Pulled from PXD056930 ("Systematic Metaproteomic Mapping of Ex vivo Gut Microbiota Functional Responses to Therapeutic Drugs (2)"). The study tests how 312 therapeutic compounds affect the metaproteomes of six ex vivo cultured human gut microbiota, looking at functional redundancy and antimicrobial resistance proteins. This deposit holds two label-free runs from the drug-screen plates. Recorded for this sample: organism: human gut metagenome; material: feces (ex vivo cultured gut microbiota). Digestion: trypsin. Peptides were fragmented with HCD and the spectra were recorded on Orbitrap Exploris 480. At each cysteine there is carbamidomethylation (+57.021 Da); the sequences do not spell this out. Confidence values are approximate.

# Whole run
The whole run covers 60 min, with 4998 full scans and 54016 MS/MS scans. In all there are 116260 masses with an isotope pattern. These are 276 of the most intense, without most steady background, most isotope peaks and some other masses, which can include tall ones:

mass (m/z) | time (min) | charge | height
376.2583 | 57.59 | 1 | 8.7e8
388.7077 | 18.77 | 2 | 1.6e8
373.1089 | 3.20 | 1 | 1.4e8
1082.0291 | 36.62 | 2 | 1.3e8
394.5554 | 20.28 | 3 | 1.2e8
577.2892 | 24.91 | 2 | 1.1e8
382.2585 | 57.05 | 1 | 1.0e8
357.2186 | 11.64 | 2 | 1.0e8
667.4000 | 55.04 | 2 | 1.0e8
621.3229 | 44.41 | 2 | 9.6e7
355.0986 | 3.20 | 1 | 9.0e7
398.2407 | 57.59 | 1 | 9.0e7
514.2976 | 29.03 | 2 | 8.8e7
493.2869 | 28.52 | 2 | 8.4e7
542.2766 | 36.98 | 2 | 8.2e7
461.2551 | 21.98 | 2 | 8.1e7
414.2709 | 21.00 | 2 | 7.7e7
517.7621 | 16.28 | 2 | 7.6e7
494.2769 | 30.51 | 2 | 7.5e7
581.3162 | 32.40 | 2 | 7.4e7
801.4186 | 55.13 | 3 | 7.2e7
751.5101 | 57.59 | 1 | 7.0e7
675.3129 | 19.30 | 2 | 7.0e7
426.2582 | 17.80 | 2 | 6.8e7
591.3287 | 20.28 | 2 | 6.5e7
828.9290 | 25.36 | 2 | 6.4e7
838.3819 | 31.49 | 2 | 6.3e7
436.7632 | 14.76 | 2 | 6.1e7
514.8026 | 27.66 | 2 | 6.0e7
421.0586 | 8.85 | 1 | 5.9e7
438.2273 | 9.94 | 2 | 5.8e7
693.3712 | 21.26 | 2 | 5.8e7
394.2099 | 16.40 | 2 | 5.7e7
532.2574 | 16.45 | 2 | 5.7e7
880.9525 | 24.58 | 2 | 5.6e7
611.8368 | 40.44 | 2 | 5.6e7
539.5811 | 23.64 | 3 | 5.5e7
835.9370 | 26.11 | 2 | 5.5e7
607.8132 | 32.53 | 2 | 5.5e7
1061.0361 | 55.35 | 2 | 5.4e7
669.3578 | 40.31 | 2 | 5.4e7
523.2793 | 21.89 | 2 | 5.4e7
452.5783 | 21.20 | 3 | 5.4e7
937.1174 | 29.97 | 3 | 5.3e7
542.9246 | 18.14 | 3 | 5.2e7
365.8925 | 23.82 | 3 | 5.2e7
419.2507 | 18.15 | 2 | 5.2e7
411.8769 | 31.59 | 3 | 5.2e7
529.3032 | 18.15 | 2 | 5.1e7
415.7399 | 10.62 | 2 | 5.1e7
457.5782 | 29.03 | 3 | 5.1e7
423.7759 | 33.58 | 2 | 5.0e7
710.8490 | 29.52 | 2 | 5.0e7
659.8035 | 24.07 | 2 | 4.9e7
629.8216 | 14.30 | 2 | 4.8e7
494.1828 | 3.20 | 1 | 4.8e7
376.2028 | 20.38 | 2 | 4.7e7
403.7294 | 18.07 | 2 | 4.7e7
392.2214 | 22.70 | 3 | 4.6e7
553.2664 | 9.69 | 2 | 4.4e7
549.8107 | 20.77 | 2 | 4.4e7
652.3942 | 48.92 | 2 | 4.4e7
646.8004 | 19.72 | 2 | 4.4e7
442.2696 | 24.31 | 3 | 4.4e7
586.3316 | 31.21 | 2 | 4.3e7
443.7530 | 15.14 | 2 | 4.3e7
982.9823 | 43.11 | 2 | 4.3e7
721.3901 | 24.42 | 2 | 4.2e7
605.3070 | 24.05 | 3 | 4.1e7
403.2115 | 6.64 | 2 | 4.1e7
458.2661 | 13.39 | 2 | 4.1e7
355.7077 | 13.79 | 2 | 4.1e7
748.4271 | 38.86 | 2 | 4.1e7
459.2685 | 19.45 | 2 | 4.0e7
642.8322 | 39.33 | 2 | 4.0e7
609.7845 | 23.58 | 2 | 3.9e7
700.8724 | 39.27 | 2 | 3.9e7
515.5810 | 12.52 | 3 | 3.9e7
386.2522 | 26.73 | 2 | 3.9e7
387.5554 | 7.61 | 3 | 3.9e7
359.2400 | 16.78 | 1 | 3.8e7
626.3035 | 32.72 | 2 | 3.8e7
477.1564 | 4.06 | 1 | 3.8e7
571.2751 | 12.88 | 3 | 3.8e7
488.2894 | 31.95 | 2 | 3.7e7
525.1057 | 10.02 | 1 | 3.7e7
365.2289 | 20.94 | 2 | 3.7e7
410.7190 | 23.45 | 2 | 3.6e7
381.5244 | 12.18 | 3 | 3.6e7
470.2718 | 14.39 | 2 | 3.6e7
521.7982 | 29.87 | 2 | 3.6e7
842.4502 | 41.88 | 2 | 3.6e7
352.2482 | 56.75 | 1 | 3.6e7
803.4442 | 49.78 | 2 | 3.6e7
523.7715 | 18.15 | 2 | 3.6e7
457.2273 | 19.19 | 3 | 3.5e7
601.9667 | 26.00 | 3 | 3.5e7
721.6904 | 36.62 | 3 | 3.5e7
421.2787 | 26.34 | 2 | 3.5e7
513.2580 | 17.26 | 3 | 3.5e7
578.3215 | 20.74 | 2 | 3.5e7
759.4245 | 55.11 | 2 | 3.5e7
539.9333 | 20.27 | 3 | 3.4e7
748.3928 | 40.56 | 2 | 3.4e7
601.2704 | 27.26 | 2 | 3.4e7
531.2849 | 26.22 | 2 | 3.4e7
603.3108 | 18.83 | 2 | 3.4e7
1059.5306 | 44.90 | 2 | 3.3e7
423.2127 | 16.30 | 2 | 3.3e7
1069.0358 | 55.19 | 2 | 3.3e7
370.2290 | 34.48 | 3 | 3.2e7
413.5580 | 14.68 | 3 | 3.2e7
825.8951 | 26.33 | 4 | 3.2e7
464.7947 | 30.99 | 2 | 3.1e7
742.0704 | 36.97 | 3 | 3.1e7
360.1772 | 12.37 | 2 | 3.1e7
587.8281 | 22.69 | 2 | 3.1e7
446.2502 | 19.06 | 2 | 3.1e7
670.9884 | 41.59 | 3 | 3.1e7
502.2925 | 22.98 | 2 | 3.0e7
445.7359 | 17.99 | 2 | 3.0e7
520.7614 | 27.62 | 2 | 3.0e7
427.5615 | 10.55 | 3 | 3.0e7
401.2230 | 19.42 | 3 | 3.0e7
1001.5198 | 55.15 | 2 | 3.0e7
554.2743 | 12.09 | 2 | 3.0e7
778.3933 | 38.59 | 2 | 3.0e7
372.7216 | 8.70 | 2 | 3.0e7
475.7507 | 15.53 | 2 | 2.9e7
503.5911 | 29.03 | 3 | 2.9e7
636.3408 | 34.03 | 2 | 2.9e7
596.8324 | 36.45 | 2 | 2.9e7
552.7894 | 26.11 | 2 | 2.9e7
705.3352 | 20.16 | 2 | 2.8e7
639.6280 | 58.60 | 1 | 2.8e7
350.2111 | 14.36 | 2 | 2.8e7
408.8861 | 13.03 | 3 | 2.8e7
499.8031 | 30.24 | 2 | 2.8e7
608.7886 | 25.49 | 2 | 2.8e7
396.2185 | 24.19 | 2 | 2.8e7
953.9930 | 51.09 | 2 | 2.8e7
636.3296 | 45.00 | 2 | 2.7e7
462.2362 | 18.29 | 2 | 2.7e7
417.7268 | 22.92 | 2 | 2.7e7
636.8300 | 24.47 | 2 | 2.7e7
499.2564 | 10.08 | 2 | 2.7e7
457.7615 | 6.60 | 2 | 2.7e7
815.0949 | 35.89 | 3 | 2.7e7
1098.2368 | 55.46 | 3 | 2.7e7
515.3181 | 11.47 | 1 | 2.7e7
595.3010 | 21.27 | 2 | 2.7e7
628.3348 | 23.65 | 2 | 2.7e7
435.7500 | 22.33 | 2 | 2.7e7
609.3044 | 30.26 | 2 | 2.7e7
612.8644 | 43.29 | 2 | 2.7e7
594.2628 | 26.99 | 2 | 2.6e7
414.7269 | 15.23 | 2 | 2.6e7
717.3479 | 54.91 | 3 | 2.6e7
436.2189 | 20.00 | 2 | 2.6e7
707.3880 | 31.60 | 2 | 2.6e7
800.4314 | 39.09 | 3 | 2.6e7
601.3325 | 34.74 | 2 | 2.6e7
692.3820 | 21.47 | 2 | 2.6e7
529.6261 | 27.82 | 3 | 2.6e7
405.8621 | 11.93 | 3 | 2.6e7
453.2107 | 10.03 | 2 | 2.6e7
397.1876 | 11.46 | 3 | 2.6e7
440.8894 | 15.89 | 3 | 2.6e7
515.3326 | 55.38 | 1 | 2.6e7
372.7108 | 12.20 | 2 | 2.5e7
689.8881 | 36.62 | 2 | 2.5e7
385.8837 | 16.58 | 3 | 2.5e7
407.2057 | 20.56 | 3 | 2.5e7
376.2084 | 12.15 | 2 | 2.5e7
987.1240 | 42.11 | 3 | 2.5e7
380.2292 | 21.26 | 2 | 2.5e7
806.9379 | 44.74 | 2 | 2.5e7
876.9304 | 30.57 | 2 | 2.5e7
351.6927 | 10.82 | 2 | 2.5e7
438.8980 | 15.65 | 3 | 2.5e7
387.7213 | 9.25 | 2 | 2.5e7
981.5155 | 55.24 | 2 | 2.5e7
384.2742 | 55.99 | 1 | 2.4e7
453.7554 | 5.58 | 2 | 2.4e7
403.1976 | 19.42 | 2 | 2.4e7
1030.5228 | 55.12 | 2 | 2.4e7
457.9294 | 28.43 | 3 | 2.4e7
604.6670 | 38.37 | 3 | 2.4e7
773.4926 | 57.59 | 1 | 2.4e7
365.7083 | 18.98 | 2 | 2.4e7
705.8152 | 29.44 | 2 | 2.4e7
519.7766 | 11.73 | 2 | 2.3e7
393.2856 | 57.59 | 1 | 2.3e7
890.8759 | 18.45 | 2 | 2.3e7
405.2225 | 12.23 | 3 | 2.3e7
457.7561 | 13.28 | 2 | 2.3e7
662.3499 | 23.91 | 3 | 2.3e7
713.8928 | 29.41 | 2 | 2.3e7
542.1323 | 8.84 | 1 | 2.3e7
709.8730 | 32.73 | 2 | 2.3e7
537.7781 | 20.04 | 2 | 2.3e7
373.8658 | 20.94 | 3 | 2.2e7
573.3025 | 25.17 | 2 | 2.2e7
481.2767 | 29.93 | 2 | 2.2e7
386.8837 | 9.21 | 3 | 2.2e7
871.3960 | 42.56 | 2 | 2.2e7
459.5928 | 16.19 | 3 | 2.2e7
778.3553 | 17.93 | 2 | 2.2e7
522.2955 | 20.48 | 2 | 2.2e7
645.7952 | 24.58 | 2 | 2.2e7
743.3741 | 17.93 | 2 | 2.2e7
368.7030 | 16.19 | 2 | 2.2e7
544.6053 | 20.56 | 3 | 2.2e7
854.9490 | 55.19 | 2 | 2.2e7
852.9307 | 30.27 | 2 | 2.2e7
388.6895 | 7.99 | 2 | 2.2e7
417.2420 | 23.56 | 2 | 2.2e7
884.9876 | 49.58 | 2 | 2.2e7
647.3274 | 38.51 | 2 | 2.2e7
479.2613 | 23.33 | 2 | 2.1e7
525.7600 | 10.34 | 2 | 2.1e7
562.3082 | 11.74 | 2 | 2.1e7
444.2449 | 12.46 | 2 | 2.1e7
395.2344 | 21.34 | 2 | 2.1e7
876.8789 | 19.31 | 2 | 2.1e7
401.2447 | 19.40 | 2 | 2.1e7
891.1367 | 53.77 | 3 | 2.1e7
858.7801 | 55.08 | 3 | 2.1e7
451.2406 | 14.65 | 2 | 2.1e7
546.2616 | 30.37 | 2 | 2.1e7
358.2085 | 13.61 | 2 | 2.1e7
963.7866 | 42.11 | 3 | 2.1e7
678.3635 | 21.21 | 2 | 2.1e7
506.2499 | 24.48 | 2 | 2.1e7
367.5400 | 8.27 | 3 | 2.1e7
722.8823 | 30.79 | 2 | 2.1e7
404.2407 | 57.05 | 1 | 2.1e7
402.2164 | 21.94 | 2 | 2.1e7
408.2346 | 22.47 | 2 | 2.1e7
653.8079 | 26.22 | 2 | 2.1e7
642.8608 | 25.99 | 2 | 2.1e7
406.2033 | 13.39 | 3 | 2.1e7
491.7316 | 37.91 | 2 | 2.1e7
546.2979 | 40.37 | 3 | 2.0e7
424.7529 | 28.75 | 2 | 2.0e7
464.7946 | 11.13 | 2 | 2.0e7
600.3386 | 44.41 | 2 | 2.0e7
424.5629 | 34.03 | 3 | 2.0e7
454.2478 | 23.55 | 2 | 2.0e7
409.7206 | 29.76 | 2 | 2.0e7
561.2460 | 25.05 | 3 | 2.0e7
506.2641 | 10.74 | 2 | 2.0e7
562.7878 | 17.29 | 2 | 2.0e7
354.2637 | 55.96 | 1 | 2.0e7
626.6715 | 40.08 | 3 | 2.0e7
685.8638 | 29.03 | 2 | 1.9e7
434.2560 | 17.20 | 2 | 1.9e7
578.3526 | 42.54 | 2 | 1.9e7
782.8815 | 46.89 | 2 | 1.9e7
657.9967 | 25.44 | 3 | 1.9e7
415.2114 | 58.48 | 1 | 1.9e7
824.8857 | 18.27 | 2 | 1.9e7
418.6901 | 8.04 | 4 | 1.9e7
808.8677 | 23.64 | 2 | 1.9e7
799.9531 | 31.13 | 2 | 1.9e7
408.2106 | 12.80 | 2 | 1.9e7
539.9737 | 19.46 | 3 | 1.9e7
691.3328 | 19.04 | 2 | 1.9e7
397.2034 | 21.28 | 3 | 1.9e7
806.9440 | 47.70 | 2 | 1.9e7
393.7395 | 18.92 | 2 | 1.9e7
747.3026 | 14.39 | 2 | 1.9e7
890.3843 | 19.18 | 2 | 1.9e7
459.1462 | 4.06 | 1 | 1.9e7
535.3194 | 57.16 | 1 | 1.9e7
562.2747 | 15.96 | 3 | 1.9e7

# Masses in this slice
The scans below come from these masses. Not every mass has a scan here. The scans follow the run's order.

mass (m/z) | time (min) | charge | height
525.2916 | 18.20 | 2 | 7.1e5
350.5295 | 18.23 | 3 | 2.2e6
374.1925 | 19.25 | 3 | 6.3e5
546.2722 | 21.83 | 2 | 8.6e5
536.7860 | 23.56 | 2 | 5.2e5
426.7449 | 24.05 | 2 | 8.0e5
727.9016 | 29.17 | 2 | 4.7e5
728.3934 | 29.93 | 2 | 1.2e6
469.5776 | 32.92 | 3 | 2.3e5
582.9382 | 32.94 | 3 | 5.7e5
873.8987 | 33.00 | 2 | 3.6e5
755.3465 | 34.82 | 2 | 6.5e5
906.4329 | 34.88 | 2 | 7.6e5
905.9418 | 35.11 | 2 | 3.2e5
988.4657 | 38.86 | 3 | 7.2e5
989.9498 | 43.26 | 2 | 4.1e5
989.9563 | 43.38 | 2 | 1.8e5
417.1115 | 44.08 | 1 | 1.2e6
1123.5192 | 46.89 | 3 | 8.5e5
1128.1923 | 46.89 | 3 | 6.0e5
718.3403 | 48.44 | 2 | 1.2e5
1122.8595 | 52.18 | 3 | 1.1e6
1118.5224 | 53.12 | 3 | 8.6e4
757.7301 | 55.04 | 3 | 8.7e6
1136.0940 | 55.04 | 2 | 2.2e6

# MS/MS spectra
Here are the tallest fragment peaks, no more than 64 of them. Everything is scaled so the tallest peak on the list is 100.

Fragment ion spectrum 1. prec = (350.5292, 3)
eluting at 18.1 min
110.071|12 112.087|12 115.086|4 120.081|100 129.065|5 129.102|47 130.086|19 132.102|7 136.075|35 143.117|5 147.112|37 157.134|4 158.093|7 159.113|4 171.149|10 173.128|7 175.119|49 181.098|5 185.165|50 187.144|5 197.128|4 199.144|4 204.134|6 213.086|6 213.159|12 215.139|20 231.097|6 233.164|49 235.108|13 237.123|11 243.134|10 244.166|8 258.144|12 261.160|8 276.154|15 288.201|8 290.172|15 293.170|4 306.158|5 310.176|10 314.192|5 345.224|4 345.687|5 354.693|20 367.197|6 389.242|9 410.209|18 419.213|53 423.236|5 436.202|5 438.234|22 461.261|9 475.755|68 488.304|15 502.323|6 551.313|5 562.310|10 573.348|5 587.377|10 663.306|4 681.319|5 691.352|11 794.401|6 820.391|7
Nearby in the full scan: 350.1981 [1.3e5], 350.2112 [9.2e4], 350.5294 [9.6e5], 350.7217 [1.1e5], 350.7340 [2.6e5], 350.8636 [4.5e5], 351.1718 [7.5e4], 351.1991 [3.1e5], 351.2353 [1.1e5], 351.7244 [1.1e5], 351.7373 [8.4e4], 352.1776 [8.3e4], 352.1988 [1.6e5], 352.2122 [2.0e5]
Marked peaks: 112.087: immonium R-NH3 | 120.081: immonium F | 158.093: y1-NH3 | 175.119: y1 | 185.165: a2 | 213.086: int. ET-H2O | 213.159: b2 | 215.139: int. LE-CO | 231.097: int. ET | 243.134: int. LE | 290.172: y4(2+) | 314.192: y2-NH3 | 345.687: y5-H2O(2+) | 354.693: y5(2+) | 410.209: y6-H2O(2+) | 419.213: y6(2+) | 438.234: b7(2+) | 461.261: y3-NH3 | 475.755: y7(2+) | 562.310: y4-NH3 | 691.352: y5-NH3 | 820.391: y6-NH3
Likeliest peptide: VLEETFRR
Chance of being right: 0.99
Alternatives: none in contention

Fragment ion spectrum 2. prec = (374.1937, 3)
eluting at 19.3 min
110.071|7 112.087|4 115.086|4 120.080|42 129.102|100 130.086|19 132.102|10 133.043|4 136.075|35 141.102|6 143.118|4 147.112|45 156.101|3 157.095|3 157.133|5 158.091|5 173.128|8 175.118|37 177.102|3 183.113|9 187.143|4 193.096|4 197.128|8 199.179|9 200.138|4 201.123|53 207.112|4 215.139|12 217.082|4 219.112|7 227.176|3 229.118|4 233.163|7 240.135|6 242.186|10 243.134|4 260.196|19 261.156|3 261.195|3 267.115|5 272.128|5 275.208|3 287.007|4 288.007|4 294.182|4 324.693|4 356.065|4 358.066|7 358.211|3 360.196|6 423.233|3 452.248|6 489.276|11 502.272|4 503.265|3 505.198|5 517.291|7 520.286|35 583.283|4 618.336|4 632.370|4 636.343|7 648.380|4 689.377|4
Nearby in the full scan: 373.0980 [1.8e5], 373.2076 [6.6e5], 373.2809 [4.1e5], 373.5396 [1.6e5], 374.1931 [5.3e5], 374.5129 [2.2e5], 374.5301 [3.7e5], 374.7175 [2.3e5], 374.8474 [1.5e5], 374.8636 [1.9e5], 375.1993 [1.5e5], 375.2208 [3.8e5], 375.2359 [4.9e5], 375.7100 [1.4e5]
Marked peaks: 112.087: immonium R-NH3 | 120.080: immonium F | 158.091: y1-NH3 | 175.118: y1 | 201.123: a2 | 229.118: b2 | 324.693: y5(2+) | 423.233: y3 | 502.272: y4-H2O | 503.265: y8(2+) | 520.286: y4 | 648.380: y5
Likeliest peptide: DLDEKPTFR
Chance of being right: 0.99
Alternatives: none in contention

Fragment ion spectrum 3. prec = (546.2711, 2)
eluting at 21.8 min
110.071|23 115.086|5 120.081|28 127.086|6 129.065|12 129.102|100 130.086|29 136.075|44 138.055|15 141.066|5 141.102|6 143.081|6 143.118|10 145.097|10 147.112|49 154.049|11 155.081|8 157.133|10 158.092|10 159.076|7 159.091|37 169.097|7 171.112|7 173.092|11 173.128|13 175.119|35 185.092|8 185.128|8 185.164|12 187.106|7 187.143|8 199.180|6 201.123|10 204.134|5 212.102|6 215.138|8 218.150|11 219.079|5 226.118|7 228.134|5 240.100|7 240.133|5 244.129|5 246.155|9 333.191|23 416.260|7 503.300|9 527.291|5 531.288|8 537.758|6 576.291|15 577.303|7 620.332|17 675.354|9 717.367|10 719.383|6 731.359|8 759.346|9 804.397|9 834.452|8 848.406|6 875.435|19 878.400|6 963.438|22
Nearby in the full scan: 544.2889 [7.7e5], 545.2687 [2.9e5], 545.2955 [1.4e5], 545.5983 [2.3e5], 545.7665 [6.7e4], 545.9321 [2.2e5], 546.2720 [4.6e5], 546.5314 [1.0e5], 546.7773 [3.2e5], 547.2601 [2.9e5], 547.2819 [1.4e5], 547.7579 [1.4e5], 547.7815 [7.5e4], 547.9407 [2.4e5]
Marked peaks: 129.102: y1-H2O | 130.086: y1-NH3 | 147.112: y1 | 159.091: immonium W | 226.118: b2-H2O | 244.129: b2 | 333.191: y2 | 503.300: y4 | 537.758: p-NH3(2+) | 719.383: y6 | 731.359: a7 | 759.346: b7 | 848.406: y7 | 963.438: y8
Likeliest peptide: KDETDGLWK
Chance of being right: 0.99
Alternatives: none in contention

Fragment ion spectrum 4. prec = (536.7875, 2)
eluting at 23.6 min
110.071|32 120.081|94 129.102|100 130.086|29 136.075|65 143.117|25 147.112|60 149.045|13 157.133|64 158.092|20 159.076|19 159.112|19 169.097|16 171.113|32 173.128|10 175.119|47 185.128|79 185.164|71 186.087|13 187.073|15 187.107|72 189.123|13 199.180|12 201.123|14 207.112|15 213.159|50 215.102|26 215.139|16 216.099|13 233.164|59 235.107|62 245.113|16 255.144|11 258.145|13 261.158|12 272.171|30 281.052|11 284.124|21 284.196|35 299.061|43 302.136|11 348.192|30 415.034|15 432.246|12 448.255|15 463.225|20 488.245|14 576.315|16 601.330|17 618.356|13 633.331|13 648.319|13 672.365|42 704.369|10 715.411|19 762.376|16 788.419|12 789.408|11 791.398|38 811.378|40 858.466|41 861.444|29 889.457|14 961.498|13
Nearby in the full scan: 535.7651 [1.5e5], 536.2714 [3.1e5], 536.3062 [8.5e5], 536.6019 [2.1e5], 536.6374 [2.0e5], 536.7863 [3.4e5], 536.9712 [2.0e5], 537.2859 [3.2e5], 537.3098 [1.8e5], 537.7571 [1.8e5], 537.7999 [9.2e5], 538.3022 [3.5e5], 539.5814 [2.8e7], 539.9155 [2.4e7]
Marked peaks: 158.092: y1-NH3 | 175.119: y1 | 187.107: a2 | 215.102: b2 | 255.144: y2-NH3 | 272.171: y2 | 284.124: b3-H2O | 302.136: b3 | 488.245: y4 | 601.330: y5 | 858.466: y8
Likeliest peptide: DVSVALSEPR
Chance of being right: 0.99
Alternatives: none in contention

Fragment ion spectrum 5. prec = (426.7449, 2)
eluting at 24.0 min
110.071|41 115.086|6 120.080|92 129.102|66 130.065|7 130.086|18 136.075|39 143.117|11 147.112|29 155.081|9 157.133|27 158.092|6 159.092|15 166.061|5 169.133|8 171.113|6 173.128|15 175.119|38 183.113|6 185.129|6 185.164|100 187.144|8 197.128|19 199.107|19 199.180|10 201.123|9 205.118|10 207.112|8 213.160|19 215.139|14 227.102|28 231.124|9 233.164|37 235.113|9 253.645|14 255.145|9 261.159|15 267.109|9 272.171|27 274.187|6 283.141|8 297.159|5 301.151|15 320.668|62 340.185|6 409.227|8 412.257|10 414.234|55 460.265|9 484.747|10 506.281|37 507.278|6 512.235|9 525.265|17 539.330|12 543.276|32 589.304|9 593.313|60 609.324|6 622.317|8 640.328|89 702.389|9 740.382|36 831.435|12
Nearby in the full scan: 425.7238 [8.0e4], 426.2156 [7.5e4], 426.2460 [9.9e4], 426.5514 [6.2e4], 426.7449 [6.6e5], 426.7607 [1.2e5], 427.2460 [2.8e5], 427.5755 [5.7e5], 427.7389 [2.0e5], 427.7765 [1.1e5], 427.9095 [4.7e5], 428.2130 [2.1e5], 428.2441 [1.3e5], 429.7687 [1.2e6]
Marked peaks: 129.102: y1-H2O | 130.086: y1-NH3 | 147.112: y1 | 185.164: a2 | 199.107: y4-NH3(2+) | 213.160: b2 | 283.141: y3-H2O | 301.151: y3 | 320.668: y6(2+) | 340.185: int. LPE | 414.234: y4 | 525.265: y5-H2O | 543.276: y5 | 622.317: y6-H2O | 640.328: y6
Likeliest peptide: VLPELN[Ammonia-loss]GK
Chance of being right: 0.35
Alternatives: VIPELN[Ammonia-loss]GK - 0.35

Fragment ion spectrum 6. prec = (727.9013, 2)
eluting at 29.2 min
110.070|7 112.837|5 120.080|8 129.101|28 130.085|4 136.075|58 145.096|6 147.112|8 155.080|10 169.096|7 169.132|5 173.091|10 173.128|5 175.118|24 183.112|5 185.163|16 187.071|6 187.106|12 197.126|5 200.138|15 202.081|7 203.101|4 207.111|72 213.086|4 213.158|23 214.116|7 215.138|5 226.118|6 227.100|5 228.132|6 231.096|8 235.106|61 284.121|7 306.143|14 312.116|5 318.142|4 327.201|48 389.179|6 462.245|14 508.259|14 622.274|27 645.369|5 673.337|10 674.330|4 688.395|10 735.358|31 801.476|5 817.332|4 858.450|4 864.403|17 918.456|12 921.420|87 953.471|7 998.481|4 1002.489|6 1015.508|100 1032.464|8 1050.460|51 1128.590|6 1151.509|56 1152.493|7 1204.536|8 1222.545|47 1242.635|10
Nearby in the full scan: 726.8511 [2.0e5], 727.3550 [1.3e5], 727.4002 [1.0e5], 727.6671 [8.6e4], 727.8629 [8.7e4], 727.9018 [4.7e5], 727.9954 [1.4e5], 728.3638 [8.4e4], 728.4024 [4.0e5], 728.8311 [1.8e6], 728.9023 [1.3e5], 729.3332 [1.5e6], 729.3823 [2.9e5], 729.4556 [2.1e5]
Marked peaks: 175.118: y1 | 185.163: a2 | 213.158: b2 | 327.201: b3 | 508.259: y9(2+) | 645.369: y5 | 918.456: y8 | 998.481: y9-NH3 | 1015.508: y9 | 1128.590: y10 | 1242.635: y11
Likeliest peptide: IVNLPGSEITQQR
Chance of being right: 0.99
Alternatives: none in contention
Likely also present: AYATEGEICGVMR (2+), giving 235.106: b2 | 306.143: b3 | 462.245: y4 | 622.274: y5 | 735.358: y6 | 864.403: y7 | 921.420: y8 | 1050.460: y9 | 1151.509: y10 | 1222.545: y11

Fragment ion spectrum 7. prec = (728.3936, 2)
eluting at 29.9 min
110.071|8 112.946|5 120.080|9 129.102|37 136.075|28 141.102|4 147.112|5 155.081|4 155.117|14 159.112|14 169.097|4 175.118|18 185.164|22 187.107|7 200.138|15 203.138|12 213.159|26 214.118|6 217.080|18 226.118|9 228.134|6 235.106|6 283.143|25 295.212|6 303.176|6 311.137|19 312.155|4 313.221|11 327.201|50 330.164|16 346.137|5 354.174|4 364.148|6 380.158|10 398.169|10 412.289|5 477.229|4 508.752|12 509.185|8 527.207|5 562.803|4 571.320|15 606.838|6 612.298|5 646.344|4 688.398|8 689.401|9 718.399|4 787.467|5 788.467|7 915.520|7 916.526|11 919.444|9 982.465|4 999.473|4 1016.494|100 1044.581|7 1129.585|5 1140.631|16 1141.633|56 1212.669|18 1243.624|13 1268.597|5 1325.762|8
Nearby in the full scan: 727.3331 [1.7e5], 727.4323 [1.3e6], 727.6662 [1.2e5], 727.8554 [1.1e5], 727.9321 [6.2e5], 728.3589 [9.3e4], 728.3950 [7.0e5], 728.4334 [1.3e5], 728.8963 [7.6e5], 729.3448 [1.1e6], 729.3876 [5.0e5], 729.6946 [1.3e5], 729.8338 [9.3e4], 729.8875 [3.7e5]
Relative to scan 6, the neutral mass is about 0.98 Da heavier. The peaks in common include that scan's b2, b3 and y1. Shifted by that mass, divided by the ion's charge: scan 6's y5 to 646.344, y8 to 919.444, y9 to 1016.494, y9(2+) to 508.752, y10 to 1129.585.
Marked peaks: 175.118: y1 | 185.164: a2 | 213.159: b2 | 303.176: y2 | 312.155: int. SEI-H2O | 327.201: b3 | 330.164: int. SEI | 508.752: y9(2+) | 646.344: y5 | 919.444: y8 | 999.473: y9-NH3 | 1016.494: y9 | 1129.585: y10 | 1243.624: y11
Likeliest peptide: IVNLPGSEITQ[Deamidated]QR
Chance of being right: 0.90
Alternatives: IVNLPGSEITQQ[Deamidated]R - 0.05

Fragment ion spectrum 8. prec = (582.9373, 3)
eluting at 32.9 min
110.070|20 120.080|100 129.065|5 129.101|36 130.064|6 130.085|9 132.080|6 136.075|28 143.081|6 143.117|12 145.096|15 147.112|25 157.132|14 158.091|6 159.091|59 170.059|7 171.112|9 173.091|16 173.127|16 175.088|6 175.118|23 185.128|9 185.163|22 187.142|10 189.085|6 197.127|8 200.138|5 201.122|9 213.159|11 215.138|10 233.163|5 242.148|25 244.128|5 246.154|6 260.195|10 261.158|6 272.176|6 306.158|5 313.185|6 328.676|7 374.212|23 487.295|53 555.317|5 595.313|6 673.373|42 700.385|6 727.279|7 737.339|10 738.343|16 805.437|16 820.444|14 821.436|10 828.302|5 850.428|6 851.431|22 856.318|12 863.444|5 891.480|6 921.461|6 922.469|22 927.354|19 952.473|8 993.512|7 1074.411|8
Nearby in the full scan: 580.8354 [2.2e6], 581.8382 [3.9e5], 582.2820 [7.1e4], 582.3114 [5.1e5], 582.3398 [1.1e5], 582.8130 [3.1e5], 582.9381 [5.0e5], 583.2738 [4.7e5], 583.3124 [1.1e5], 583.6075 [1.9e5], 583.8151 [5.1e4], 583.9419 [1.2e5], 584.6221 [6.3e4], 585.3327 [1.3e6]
Marked peaks: 110.070: immonium H | 120.080: immonium F | 158.091: y1-NH3 | 159.091: immonium W | 175.118: y1 | 242.148: int. IQ | 246.154: y2 | 313.185: int. IQA | 328.676: y5-NH3(2+) | 374.212: y3 | 487.295: y4 | 673.373: y5 | 727.279: b6 | 820.444: y6 | 856.318: b7 | 891.480: y7 | 927.354: b8 | 1074.411: b9
Likeliest peptide: VCTHNDEAFWIQAR
Chance of being right: 0.99
Alternatives: none in contention

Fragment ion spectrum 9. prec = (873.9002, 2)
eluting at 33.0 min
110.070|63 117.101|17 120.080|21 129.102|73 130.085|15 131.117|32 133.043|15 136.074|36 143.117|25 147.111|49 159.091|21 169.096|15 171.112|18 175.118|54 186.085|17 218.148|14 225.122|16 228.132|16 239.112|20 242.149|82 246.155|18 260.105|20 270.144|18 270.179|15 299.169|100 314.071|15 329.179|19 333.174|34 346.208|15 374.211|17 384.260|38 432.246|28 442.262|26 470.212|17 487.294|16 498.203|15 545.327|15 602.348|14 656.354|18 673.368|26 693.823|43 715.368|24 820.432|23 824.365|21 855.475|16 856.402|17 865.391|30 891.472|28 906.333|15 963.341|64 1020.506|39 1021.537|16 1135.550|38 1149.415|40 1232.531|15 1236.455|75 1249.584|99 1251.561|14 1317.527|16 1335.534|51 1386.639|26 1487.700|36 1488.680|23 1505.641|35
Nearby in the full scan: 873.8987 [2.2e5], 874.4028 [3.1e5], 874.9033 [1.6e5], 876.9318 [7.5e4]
Same neutral mass as scan 8, at another charge and at about the same time. Shared peaks include scan 8's y1, y2, y3, y4, y5, y6 and y7.
Marked peaks: 110.070: immonium H | 120.080: immonium F | 133.043: immonium C(cam) | 159.091: immonium W | 175.118: y1 | 246.155: y2 | 260.105: b2 | 374.211: y3 | 470.212: a4 | 487.294: y4 | 498.203: b4 | 656.354: y5-NH3 | 673.368: y5 | 693.823: y11(2+) | 820.432: y6 | 824.365: y13(2+) | 865.391: p-NH3(2+) | 891.472: y7 | 1020.506: y8 | 1135.550: y9 | 1249.584: y10 | 1386.639: y11 | 1487.700: y12
Likeliest peptide: VCTHNDEAFWIQAR
Chance of being right: 0.99
Alternatives: none in contention

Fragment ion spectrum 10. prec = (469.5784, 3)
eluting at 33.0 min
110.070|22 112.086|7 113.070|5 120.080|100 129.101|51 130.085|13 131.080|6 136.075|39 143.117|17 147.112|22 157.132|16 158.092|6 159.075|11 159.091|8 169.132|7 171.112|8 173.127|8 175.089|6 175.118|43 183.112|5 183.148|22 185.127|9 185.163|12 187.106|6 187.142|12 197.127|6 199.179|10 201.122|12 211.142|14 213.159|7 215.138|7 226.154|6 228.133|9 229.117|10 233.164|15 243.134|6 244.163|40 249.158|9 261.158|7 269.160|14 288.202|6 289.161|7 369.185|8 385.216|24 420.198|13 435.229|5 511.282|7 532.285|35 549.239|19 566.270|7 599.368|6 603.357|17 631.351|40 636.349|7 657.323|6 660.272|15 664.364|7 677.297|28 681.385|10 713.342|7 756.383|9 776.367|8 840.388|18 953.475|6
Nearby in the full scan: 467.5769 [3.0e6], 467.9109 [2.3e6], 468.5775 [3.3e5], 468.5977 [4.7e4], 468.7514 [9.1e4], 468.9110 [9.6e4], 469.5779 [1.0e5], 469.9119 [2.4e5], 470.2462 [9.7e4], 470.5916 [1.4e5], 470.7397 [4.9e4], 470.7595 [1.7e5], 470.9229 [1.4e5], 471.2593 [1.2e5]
Marked peaks: 112.086: immonium R-NH3 | 120.080: immonium F | 158.092: y1-NH3 | 175.118: y1 | 289.161: y2 | 385.216: b3 | 420.198: y3 | 532.285: b4 | 549.239: y4 | 603.357: a5 | 631.351: b5 | 660.272: y5-NH3 | 677.297: y5 | 776.367: y6
Likeliest peptide: RLDFVVQEMNR
Chance of being right: 0.99
Alternatives: none in contention

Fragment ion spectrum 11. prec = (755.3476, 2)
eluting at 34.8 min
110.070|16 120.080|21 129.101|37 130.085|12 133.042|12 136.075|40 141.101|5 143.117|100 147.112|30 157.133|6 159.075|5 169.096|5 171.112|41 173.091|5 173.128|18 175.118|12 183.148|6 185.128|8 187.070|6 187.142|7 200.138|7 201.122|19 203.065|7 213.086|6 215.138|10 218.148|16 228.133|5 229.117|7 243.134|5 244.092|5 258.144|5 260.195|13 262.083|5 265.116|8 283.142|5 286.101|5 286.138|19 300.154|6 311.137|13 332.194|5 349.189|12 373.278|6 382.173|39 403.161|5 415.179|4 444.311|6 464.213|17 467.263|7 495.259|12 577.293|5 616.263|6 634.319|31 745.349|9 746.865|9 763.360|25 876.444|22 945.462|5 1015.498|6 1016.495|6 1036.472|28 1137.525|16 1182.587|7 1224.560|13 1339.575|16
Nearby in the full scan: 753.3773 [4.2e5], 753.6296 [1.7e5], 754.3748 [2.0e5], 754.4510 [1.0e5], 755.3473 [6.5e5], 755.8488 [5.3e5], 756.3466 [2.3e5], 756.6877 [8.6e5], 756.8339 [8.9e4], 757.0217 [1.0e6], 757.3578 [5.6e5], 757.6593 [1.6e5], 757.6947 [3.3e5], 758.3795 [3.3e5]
Marked peaks: 129.101: y1-H2O | 130.085: y1-NH3 | 133.042: immonium C(cam) | 143.117: a2 | 147.112: y1 | 159.075: int. EG-CO | 171.112: b2 | 187.070: int. EG | 200.138: y2-H2O | 201.122: y2-NH3 | 203.065: int. DS | 215.138: int. LE-CO | 218.148: y2 | 229.117: int. ID | 243.134: int. LE | 258.144: a3 | 262.083: int. TC | 286.138: b3 | 300.154: int. LEG | 349.189: y3 | 403.161: int. CLE | 415.179: int. EGLD | 464.213: y4 | 577.293: y5 | 634.319: y6 | 745.349: y7-H2O | 763.360: y7 | 876.444: y8 | 1036.472: y9 | 1137.525: y10 | 1224.560: y11 | 1339.575: y12
Likeliest peptide: GIDSTCLEGLDMAK
Chance of being right: 0.99
Alternatives: none in contention

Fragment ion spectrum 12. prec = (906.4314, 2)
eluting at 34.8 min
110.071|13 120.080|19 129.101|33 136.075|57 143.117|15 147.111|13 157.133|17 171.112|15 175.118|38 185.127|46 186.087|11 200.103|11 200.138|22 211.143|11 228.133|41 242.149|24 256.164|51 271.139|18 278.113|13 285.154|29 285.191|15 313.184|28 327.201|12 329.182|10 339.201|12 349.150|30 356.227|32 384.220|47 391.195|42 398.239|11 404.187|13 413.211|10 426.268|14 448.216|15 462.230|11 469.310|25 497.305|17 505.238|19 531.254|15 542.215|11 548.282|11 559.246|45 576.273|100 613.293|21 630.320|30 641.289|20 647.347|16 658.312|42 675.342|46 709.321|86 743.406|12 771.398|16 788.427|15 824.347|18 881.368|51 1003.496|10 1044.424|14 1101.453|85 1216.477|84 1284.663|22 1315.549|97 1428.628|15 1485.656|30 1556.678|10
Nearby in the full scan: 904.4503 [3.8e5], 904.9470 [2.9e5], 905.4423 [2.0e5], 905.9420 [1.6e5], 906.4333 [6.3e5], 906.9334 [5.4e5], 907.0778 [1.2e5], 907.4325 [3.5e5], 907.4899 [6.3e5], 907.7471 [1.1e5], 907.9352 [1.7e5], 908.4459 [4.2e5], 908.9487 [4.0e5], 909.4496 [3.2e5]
Marked peaks: 120.080: immonium F | 136.075: immonium Y | 143.117: int. GI-CO | 157.133: a2 | 171.112: int. GI | 175.118: y1 | 185.127: b2 | 200.103: int. AAG | 242.149: int. AGI | 256.164: b3 | 271.139: int. AAAG | 278.113: int. GYG | 313.184: int. AAGI | 327.201: b4 | 356.227: a5 | 384.220: b5 | 404.187: y4 | 469.310: a6 | 497.305: b6 | 709.321: y7 | 824.347: y8 | 881.368: y9 | 1044.424: y10 | 1101.453: y11 | 1216.477: y12 | 1315.549: y13 | 1428.628: y14 | 1485.656: y15 | 1556.678: y16
Likeliest peptide: LAAAGIVDGYGN[Deamidated]GTFGGDR
Chance of being right: 0.99
Alternatives: none in contention

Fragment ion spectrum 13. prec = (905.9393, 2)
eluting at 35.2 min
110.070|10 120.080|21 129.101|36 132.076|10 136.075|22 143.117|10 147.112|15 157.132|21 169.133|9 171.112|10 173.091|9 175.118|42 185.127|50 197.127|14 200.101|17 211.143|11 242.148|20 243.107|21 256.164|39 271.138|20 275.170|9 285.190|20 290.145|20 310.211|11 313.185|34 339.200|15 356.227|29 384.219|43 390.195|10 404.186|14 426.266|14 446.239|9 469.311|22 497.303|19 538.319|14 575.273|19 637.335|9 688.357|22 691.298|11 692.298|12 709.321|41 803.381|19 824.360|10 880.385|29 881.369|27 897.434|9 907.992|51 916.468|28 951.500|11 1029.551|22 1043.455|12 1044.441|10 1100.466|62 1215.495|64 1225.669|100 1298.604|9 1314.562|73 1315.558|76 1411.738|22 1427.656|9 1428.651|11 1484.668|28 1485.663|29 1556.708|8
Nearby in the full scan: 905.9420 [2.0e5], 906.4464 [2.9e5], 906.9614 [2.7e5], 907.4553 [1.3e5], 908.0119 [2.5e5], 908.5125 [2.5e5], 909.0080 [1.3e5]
Against scan 12, this peptide measures about 0.98 Da lighter. Shared peaks include scan 12's b2, b3, b5, b6, y1, y4 and y7. Shifted by that mass: that scan's y9 to 880.385, y10 to 1043.455, y11 to 1100.466, y12 to 1215.495, y13 to 1314.562.
Marked peaks: 120.080: immonium F | 136.075: immonium Y | 143.117: int. GI-CO | 157.132: a2 | 171.112: int. GI | 175.118: y1 | 185.127: b2 | 200.101: int. AAG | 242.148: int. AGI | 256.164: b3 | 271.138: int. AAAG | 290.145: y2 | 313.185: int. AAGI | 356.227: a5 | 384.219: b5 | 404.186: y4 | 469.311: a6 | 497.303: b6 | 692.298: y7-NH3 | 709.321: y7 | 880.385: y9 | 1043.455: y10 | 1100.466: y11 | 1215.495: y12 | 1314.562: y13 | 1315.558: y13+i | 1427.656: y14 | 1428.651: y14+i | 1484.668: y15 | 1485.663: y15+i
Likeliest peptide: LAAAGIVDGYGNGTFGGDR
Chance of being right: 0.99
Alternatives: none in contention

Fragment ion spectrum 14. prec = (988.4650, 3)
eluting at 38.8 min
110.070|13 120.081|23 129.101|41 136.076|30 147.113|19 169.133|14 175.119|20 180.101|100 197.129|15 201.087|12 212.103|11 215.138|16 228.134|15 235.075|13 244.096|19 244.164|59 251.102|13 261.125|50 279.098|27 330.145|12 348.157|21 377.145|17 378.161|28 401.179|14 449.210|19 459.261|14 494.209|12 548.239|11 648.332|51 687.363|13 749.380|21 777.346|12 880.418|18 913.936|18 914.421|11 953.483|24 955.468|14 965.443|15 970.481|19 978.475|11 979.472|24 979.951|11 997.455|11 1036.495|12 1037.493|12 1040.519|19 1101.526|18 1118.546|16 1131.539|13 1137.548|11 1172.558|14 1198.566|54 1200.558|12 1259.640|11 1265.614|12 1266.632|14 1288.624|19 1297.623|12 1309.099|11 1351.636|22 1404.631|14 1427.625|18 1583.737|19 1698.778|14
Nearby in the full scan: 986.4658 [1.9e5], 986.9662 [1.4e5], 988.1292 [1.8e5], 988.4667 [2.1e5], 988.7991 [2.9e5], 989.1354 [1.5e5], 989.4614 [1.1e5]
Marked peaks: 120.081: immonium F | 129.101: y1-H2O | 136.076: immonium Y | 147.113: y1 | 197.129: b2-CH4SO | 201.087: int. AE | 235.075: int. M[Oxidation]S | 244.164: y2 | 261.125: b2 | 330.145: b3-H2O | 348.157: b3 | 401.179: b4-H2O | 548.239: b5 | 648.332: y6 | 749.380: y7 | 913.936: y18(2+) | 953.483: y9 | 1040.519: y10 | 1101.526: y21(2+) | 1172.558: y23(2+) | 1198.566: y12 | 1297.623: y13 | 1351.636: y27(2+) | 1583.737: y16 | 1698.778: y17
Likeliest peptide: IM[Oxidation]SAEAAAEFVKDGDNVGTSGFTPSGYPK as its M+1 isotope
Chance of being right: 0.99
Alternatives: none in contention

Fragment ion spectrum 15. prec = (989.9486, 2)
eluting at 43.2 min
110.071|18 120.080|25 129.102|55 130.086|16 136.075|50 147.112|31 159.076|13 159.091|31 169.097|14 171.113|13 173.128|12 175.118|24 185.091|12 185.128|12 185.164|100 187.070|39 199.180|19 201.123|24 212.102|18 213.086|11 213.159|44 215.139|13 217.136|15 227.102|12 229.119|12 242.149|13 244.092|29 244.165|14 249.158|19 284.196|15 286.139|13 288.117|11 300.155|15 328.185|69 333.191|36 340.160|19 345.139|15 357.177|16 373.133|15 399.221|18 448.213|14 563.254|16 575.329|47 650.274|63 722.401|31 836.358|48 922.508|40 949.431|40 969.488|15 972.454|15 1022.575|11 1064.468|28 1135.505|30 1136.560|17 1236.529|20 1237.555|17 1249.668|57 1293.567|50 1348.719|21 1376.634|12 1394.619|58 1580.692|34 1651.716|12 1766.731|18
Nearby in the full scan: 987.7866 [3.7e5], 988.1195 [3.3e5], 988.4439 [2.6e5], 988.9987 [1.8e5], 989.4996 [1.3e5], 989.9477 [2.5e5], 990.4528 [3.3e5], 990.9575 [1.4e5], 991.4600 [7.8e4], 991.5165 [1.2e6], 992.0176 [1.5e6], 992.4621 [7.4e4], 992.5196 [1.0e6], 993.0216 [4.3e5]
Marked peaks: 129.102: y1-H2O | 130.086: y1-NH3 | 147.112: y1 | 159.076: int. TG | 159.091: immonium W | 185.164: a2 | 187.070: int. DA | 201.123: int. DL-CO | 213.159: b2 | 229.119: int. DL | 244.092: int. DAG | 286.139: int. VDA | 288.117: int. GET | 300.155: int. ADL | 328.185: b3 | 333.191: y2 | 345.139: int. GETG | 373.133: int. DAGE | 399.221: b4 | 448.213: y3 | 563.254: y4 | 650.274: y5 | 836.358: y6 | 949.431: y7 | 1064.468: y8 | 1135.505: y9 | 1236.529: y10 | 1293.567: y11 | 1376.634: y12-H2O | 1394.619: y12 | 1580.692: y14 | 1651.716: y15 | 1766.731: y16
Likeliest peptide: LVDAGETGTADLWSDDWK
Chance of being right: 0.90
Alternatives: none in contention

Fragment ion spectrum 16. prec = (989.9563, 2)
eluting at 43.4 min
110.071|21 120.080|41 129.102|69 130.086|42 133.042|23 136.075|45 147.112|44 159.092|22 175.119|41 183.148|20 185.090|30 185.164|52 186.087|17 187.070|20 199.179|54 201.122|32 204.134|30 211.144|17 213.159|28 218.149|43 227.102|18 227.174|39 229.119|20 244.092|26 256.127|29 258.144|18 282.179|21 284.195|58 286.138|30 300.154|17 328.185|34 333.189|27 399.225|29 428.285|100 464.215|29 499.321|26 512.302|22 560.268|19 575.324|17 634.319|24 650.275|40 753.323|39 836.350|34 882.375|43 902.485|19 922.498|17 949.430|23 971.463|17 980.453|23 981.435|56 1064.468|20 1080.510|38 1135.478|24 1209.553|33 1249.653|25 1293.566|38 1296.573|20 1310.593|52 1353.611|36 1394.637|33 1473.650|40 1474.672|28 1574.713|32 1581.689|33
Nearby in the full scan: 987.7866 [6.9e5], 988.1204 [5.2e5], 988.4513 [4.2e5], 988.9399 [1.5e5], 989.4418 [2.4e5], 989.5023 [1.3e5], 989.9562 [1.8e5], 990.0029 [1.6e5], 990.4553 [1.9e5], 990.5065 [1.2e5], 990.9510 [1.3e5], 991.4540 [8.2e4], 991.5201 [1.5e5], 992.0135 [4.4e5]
Same precursor as scan 15 and at about the same time. The peaks in common include that scan's y1, y2, y5, y6, y7, y8, y11 and y12.
Marked peaks: 129.102: y1-H2O | 130.086: y1-NH3 | 147.112: y1 | 159.092: immonium W | 185.164: a2 | 213.159: b2 | 244.092: int. DAG | 286.138: int. VDA | 300.154: int. ADL | 328.185: b3 | 333.189: y2 | 399.225: b4 | 650.275: y5 | 753.323: y13-H2O(2+) | 836.350: y6 | 949.430: y7 | 981.435: p-NH3(2+) | 1064.468: y8 | 1293.566: y11 | 1394.637: y12
Likeliest peptide: LVDAGETGTADLWSDDWK
Chance of being right: 0.99
Alternatives: none in contention

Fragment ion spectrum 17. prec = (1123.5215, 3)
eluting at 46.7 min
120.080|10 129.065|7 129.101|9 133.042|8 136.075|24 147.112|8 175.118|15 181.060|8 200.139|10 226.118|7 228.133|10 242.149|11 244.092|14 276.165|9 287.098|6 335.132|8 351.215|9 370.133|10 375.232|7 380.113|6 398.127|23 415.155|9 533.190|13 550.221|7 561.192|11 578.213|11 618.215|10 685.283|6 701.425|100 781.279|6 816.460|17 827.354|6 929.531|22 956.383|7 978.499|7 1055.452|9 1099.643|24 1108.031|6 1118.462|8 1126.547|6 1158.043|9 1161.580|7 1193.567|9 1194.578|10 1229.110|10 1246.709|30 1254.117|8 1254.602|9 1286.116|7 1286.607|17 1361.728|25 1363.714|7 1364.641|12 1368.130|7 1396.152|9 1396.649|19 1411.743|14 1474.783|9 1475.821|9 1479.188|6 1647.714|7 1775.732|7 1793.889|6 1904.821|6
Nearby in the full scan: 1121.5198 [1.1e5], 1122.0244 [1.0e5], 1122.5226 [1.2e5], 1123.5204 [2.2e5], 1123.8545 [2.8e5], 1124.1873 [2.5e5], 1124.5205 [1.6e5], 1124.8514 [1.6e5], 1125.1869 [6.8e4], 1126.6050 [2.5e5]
Marked peaks: 120.080: immonium F | 129.065: b2 | 136.075: immonium Y | 175.118: y1 | 244.092: b3 | 276.165: y2 | 287.098: int. DGN | 335.132: int. GNY | 351.215: y6(2+) | 375.232: y3 | 398.127: b5-NH3 | 415.155: b5 | 550.221: a6 | 561.192: b6-NH3 | 578.213: b6 | 618.215: b7-NH3 | 701.425: y6 | 781.279: b8-NH3 | 816.460: y7 | 929.531: y8 | 978.499: y17(2+) | 1099.643: y10 | 1158.043: y20(2+) | 1161.580: y21-CH4SO(2+) | 1193.567: y21(2+) | 1229.110: y22(2+) | 1246.709: y11 | 1254.117: y23-CH4SO(2+) | 1286.116: y23(2+) | 1286.607: y23(2+)+i | 1361.728: y12 | 1396.152: y25(2+) | 1396.649: y25(2+)+i
Likeliest peptide: AGDGNYGYNAATEEYGNM[Oxidation]IDFGILDPTKVTR
Chance of being right: 0.99
Alternatives: none in contention

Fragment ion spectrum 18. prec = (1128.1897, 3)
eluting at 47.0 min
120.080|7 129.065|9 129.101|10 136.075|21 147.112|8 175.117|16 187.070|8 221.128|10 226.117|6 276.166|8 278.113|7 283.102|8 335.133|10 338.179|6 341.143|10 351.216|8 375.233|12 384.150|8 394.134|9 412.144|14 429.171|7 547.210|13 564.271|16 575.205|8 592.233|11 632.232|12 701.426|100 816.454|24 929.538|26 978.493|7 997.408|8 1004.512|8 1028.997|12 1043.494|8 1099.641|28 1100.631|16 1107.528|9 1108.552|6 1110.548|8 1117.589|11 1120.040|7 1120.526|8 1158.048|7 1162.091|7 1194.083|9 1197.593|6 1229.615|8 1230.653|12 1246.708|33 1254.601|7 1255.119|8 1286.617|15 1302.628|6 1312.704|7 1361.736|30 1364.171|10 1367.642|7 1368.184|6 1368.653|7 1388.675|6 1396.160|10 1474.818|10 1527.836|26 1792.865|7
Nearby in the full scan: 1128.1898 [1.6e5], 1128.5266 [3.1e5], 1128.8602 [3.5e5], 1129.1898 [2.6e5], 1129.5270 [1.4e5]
Marked peaks: -
Likeliest peptide: no confident match

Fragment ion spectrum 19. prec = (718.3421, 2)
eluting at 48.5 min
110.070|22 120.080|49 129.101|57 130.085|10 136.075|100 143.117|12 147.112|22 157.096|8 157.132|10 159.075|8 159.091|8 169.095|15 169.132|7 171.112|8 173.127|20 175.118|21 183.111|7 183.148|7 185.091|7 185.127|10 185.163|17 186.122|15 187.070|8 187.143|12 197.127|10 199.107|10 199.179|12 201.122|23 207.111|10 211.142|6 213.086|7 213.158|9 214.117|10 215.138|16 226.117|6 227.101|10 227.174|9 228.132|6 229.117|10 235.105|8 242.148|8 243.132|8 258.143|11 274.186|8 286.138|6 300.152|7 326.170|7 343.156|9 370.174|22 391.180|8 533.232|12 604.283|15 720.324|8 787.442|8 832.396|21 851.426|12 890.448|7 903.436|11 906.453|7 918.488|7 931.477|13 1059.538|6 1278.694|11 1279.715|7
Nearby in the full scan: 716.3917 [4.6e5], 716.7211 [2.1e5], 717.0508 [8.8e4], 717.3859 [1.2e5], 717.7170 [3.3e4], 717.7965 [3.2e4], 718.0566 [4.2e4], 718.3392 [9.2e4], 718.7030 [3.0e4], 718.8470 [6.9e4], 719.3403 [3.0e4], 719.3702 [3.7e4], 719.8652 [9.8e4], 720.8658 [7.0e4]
Marked peaks: 136.075: immonium Y | 169.095: b2 | 175.118: y1 | 228.132: a3 | 370.174: b4 | 533.232: b5 | 832.396: y7 | 903.436: y8
Likeliest peptide: APSNYANGNTRDR
Chance of being right: 0.35
Alternatives: none in contention

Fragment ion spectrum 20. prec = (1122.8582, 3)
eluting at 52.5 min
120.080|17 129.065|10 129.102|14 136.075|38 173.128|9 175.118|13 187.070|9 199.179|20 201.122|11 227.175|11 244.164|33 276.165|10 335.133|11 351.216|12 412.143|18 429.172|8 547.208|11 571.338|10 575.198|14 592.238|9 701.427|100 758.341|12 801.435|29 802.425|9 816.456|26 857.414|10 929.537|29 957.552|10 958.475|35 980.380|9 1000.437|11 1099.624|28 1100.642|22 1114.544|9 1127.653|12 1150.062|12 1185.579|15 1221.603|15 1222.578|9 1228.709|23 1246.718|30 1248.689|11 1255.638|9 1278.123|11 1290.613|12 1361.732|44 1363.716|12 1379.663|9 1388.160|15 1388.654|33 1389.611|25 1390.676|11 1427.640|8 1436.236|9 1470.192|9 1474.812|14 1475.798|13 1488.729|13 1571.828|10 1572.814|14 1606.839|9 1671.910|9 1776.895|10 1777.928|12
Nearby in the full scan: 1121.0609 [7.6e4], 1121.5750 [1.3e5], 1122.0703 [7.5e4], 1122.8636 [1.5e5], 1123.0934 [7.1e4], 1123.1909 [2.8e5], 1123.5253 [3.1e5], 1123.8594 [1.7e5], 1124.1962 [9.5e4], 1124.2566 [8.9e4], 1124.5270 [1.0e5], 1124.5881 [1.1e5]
Marked peaks: -
Likeliest peptide: no reliable match

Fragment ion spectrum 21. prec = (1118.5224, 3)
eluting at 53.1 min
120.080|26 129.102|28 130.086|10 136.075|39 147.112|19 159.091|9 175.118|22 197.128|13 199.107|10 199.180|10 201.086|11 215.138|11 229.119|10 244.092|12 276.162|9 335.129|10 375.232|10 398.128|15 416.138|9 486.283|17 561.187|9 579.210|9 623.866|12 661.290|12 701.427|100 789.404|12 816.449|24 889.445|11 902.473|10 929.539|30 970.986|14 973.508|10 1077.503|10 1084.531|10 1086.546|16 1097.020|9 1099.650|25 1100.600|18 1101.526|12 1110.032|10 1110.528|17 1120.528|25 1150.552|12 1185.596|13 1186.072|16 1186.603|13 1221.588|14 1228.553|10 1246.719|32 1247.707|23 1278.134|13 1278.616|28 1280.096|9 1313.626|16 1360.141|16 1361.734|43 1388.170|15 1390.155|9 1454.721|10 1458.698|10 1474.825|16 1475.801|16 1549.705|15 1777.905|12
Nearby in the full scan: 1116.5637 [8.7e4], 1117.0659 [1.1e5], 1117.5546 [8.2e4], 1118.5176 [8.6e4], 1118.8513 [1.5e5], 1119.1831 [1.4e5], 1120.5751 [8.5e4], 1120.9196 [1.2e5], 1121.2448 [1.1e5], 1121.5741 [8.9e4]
Compared with scan 17, the neutral mass is about 15.00 Da lighter. Recurring here: that scan's y2, y3, y6, y7, y8, y10, y11 and y12. Moved by the same mass, divided by the ion's charge: that scan's y17(2+) to 970.986, y20(2+) to 1150.552, y21(2+) to 1186.072, y22(2+) to 1221.588, y23(2+) to 1278.616.
Marked peaks: 120.080: immonium F | 136.075: immonium Y | 175.118: y1 | 199.107: int. PT | 229.119: int. ID | 244.092: b3 | 276.162: y2 | 375.232: y3 | 398.128: b5-NH3 | 561.187: b6-NH3 | 623.866: y11(2+) | 701.427: y6 | 816.449: y7 | 889.445: y16(2+) | 929.539: y8 | 970.986: y17(2+) | 1099.650: y10 | 1150.552: y20(2+) | 1186.072: y21(2+) | 1221.588: y22(2+) | 1246.719: y11 | 1278.616: y23(2+) | 1360.141: y24(2+) | 1361.734: y12 | 1474.825: y13 | 1777.905: y16
Likeliest peptide: AGDGNYGYNAATEEYGN[Deamidated]MIDFGILDPTKVTR
Chance of being right: 0.80
Alternatives: none in contention

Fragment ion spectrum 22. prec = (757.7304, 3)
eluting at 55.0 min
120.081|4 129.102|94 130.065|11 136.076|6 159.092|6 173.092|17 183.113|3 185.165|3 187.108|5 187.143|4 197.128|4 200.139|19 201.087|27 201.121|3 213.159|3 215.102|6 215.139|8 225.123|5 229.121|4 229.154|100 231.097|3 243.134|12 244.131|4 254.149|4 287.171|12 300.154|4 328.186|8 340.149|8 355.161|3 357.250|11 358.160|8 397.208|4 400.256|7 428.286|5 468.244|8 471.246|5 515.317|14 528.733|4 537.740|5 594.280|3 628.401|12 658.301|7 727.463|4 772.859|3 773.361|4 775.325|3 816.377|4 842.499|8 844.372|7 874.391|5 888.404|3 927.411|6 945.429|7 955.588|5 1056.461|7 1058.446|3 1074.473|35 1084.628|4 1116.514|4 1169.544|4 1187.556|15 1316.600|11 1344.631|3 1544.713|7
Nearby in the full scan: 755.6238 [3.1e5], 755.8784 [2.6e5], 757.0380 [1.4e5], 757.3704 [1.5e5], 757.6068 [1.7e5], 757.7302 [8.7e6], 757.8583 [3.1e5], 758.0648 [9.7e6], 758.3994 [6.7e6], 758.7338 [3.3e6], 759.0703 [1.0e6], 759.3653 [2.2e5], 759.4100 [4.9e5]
Marked peaks: 159.092: immonium W | 173.092: a2 | 185.165: int. VL-CO | 187.108: int. VD-CO | 200.139: int. AK | 201.087: b2 | 213.159: int. VL | 215.102: int. VD | 215.139: int. EI-CO | 225.123: int. EI-H2O | 229.154: y2 | 231.097: int. TE | 243.134: int. EI | 244.131: int. DK | 287.171: int. SAK | 300.154: b3 | 328.186: int. LDV | 340.149: int. ELD-H2O | 357.250: y3 | 358.160: int. ELD | 400.256: int. LSAK | 428.286: y4 | 471.246: int. IELD | 515.317: y5 | 528.733: b9-H2O(2+) | 537.740: b9(2+) | 594.280: b10(2+) | 628.401: y6 | 658.301: b6 | 772.859: b13(2+) | 773.361: b13(2+)+i | 842.499: y8 | 927.411: b8-H2O | 945.429: b8 | 955.588: y9 | 1056.461: b9-H2O | 1074.473: b9 | 1084.628: y10 | 1169.544: b10-H2O | 1187.556: b10 | 1316.600: b11 | 1544.713: b13
Likeliest peptide: AEVDKDWTEIELDVLSAKPL
Chance of being right: 0.99
Alternatives: none in contention

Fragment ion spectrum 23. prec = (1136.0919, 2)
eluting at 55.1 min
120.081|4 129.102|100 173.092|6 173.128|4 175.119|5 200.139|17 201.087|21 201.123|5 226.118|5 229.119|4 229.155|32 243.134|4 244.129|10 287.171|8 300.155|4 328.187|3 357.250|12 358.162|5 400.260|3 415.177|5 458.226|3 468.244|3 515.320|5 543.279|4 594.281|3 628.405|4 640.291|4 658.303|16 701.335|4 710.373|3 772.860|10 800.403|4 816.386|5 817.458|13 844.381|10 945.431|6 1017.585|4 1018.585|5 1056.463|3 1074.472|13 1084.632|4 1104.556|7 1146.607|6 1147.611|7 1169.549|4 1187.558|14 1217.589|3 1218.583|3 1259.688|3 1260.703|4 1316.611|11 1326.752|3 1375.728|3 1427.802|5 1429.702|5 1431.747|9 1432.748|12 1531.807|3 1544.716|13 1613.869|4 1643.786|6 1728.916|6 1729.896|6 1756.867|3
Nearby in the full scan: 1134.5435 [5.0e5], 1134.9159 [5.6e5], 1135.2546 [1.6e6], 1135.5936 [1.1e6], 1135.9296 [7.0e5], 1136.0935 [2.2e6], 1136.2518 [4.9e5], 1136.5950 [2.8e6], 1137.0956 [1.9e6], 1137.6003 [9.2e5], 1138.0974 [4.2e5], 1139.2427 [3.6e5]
The same neutral mass as scan 22, at another charge and at about the same time. The peaks in common include that scan's b11, b13, b13(2+), y2, y3, y5, y6 and y10.
Marked peaks: 173.092: a2 | 173.128: int. LS-CO | 200.139: int. AK | 201.087: b2 | 201.123: int. LS | 229.119: int. EV | 229.155: y2 | 243.134: int. EI | 244.129: int. DK | 287.171: int. SAK | 300.155: b3 | 328.187: int. LDV | 357.250: y3 | 358.162: int. ELD | 415.177: b4 | 458.226: int. VDKD | 515.320: y5 | 543.279: b5 | 594.281: b10(2+) | 628.405: y6 | 640.291: b6-H2O | 658.303: b6 | 772.860: b13(2+) | 816.386: a7 | 844.381: b7 | 945.431: b8 | 1056.463: b9-H2O | 1074.472: b9 | 1084.632: y10 | 1169.549: b10-H2O | 1187.558: b10 | 1316.611: b11 | 1326.752: y12 | 1427.802: y13 | 1429.702: b12 | 1544.716: b13 | 1613.869: y14 | 1643.786: b14 | 1728.916: y15 | 1756.867: b15
Likeliest peptide: AEVDKDWTEIELDVLSAKPL
Chance of being right: 0.99
Alternatives: none in contention

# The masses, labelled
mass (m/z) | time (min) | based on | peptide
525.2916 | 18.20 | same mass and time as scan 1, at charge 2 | VLEETFRR
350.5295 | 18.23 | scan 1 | VLEETFRR
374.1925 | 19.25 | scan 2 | DLDEKPTFR
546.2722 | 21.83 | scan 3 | KDETDGLWK
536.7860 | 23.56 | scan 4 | DVSVALSEPR
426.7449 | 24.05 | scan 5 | VLPELN[Ammonia-loss]GK (only a guess)
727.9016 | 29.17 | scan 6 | IVNLPGSEITQQR
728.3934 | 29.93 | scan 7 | IVNLPGSEITQ[Deamidated]QR (site uncertain)
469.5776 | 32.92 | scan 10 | RLDFVVQEMNR
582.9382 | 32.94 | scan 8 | VCTHNDEAFWIQAR
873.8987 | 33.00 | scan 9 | VCTHNDEAFWIQAR
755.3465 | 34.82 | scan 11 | GIDSTCLEGLDMAK
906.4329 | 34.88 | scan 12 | LAAAGIVDGYGN[Deamidated]GTFGGDR
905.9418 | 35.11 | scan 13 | LAAAGIVDGYGNGTFGGDR
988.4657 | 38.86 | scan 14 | IM[Oxidation]SAEAAAEFVKDGDNVGTSGFTPSGYPK as its M+1 isotope
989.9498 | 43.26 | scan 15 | LVDAGETGTADLWSDDWK
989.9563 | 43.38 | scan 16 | LVDAGETGTADLWSDDWK
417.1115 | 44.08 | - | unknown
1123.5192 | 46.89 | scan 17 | AGDGNYGYNAATEEYGNM[Oxidation]IDFGILDPTKVTR
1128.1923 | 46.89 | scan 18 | unknown
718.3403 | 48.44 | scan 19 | APSNYANGNTRDR (only a guess)
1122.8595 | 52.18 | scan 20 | unknown
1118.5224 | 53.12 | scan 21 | AGDGNYGYNAATEEYGN[Deamidated]MIDFGILDPTKVTR (uncertain)
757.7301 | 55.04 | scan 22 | AEVDKDWTEIELDVLSAKPL
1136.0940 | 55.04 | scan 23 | AEVDKDWTEIELDVLSAKPL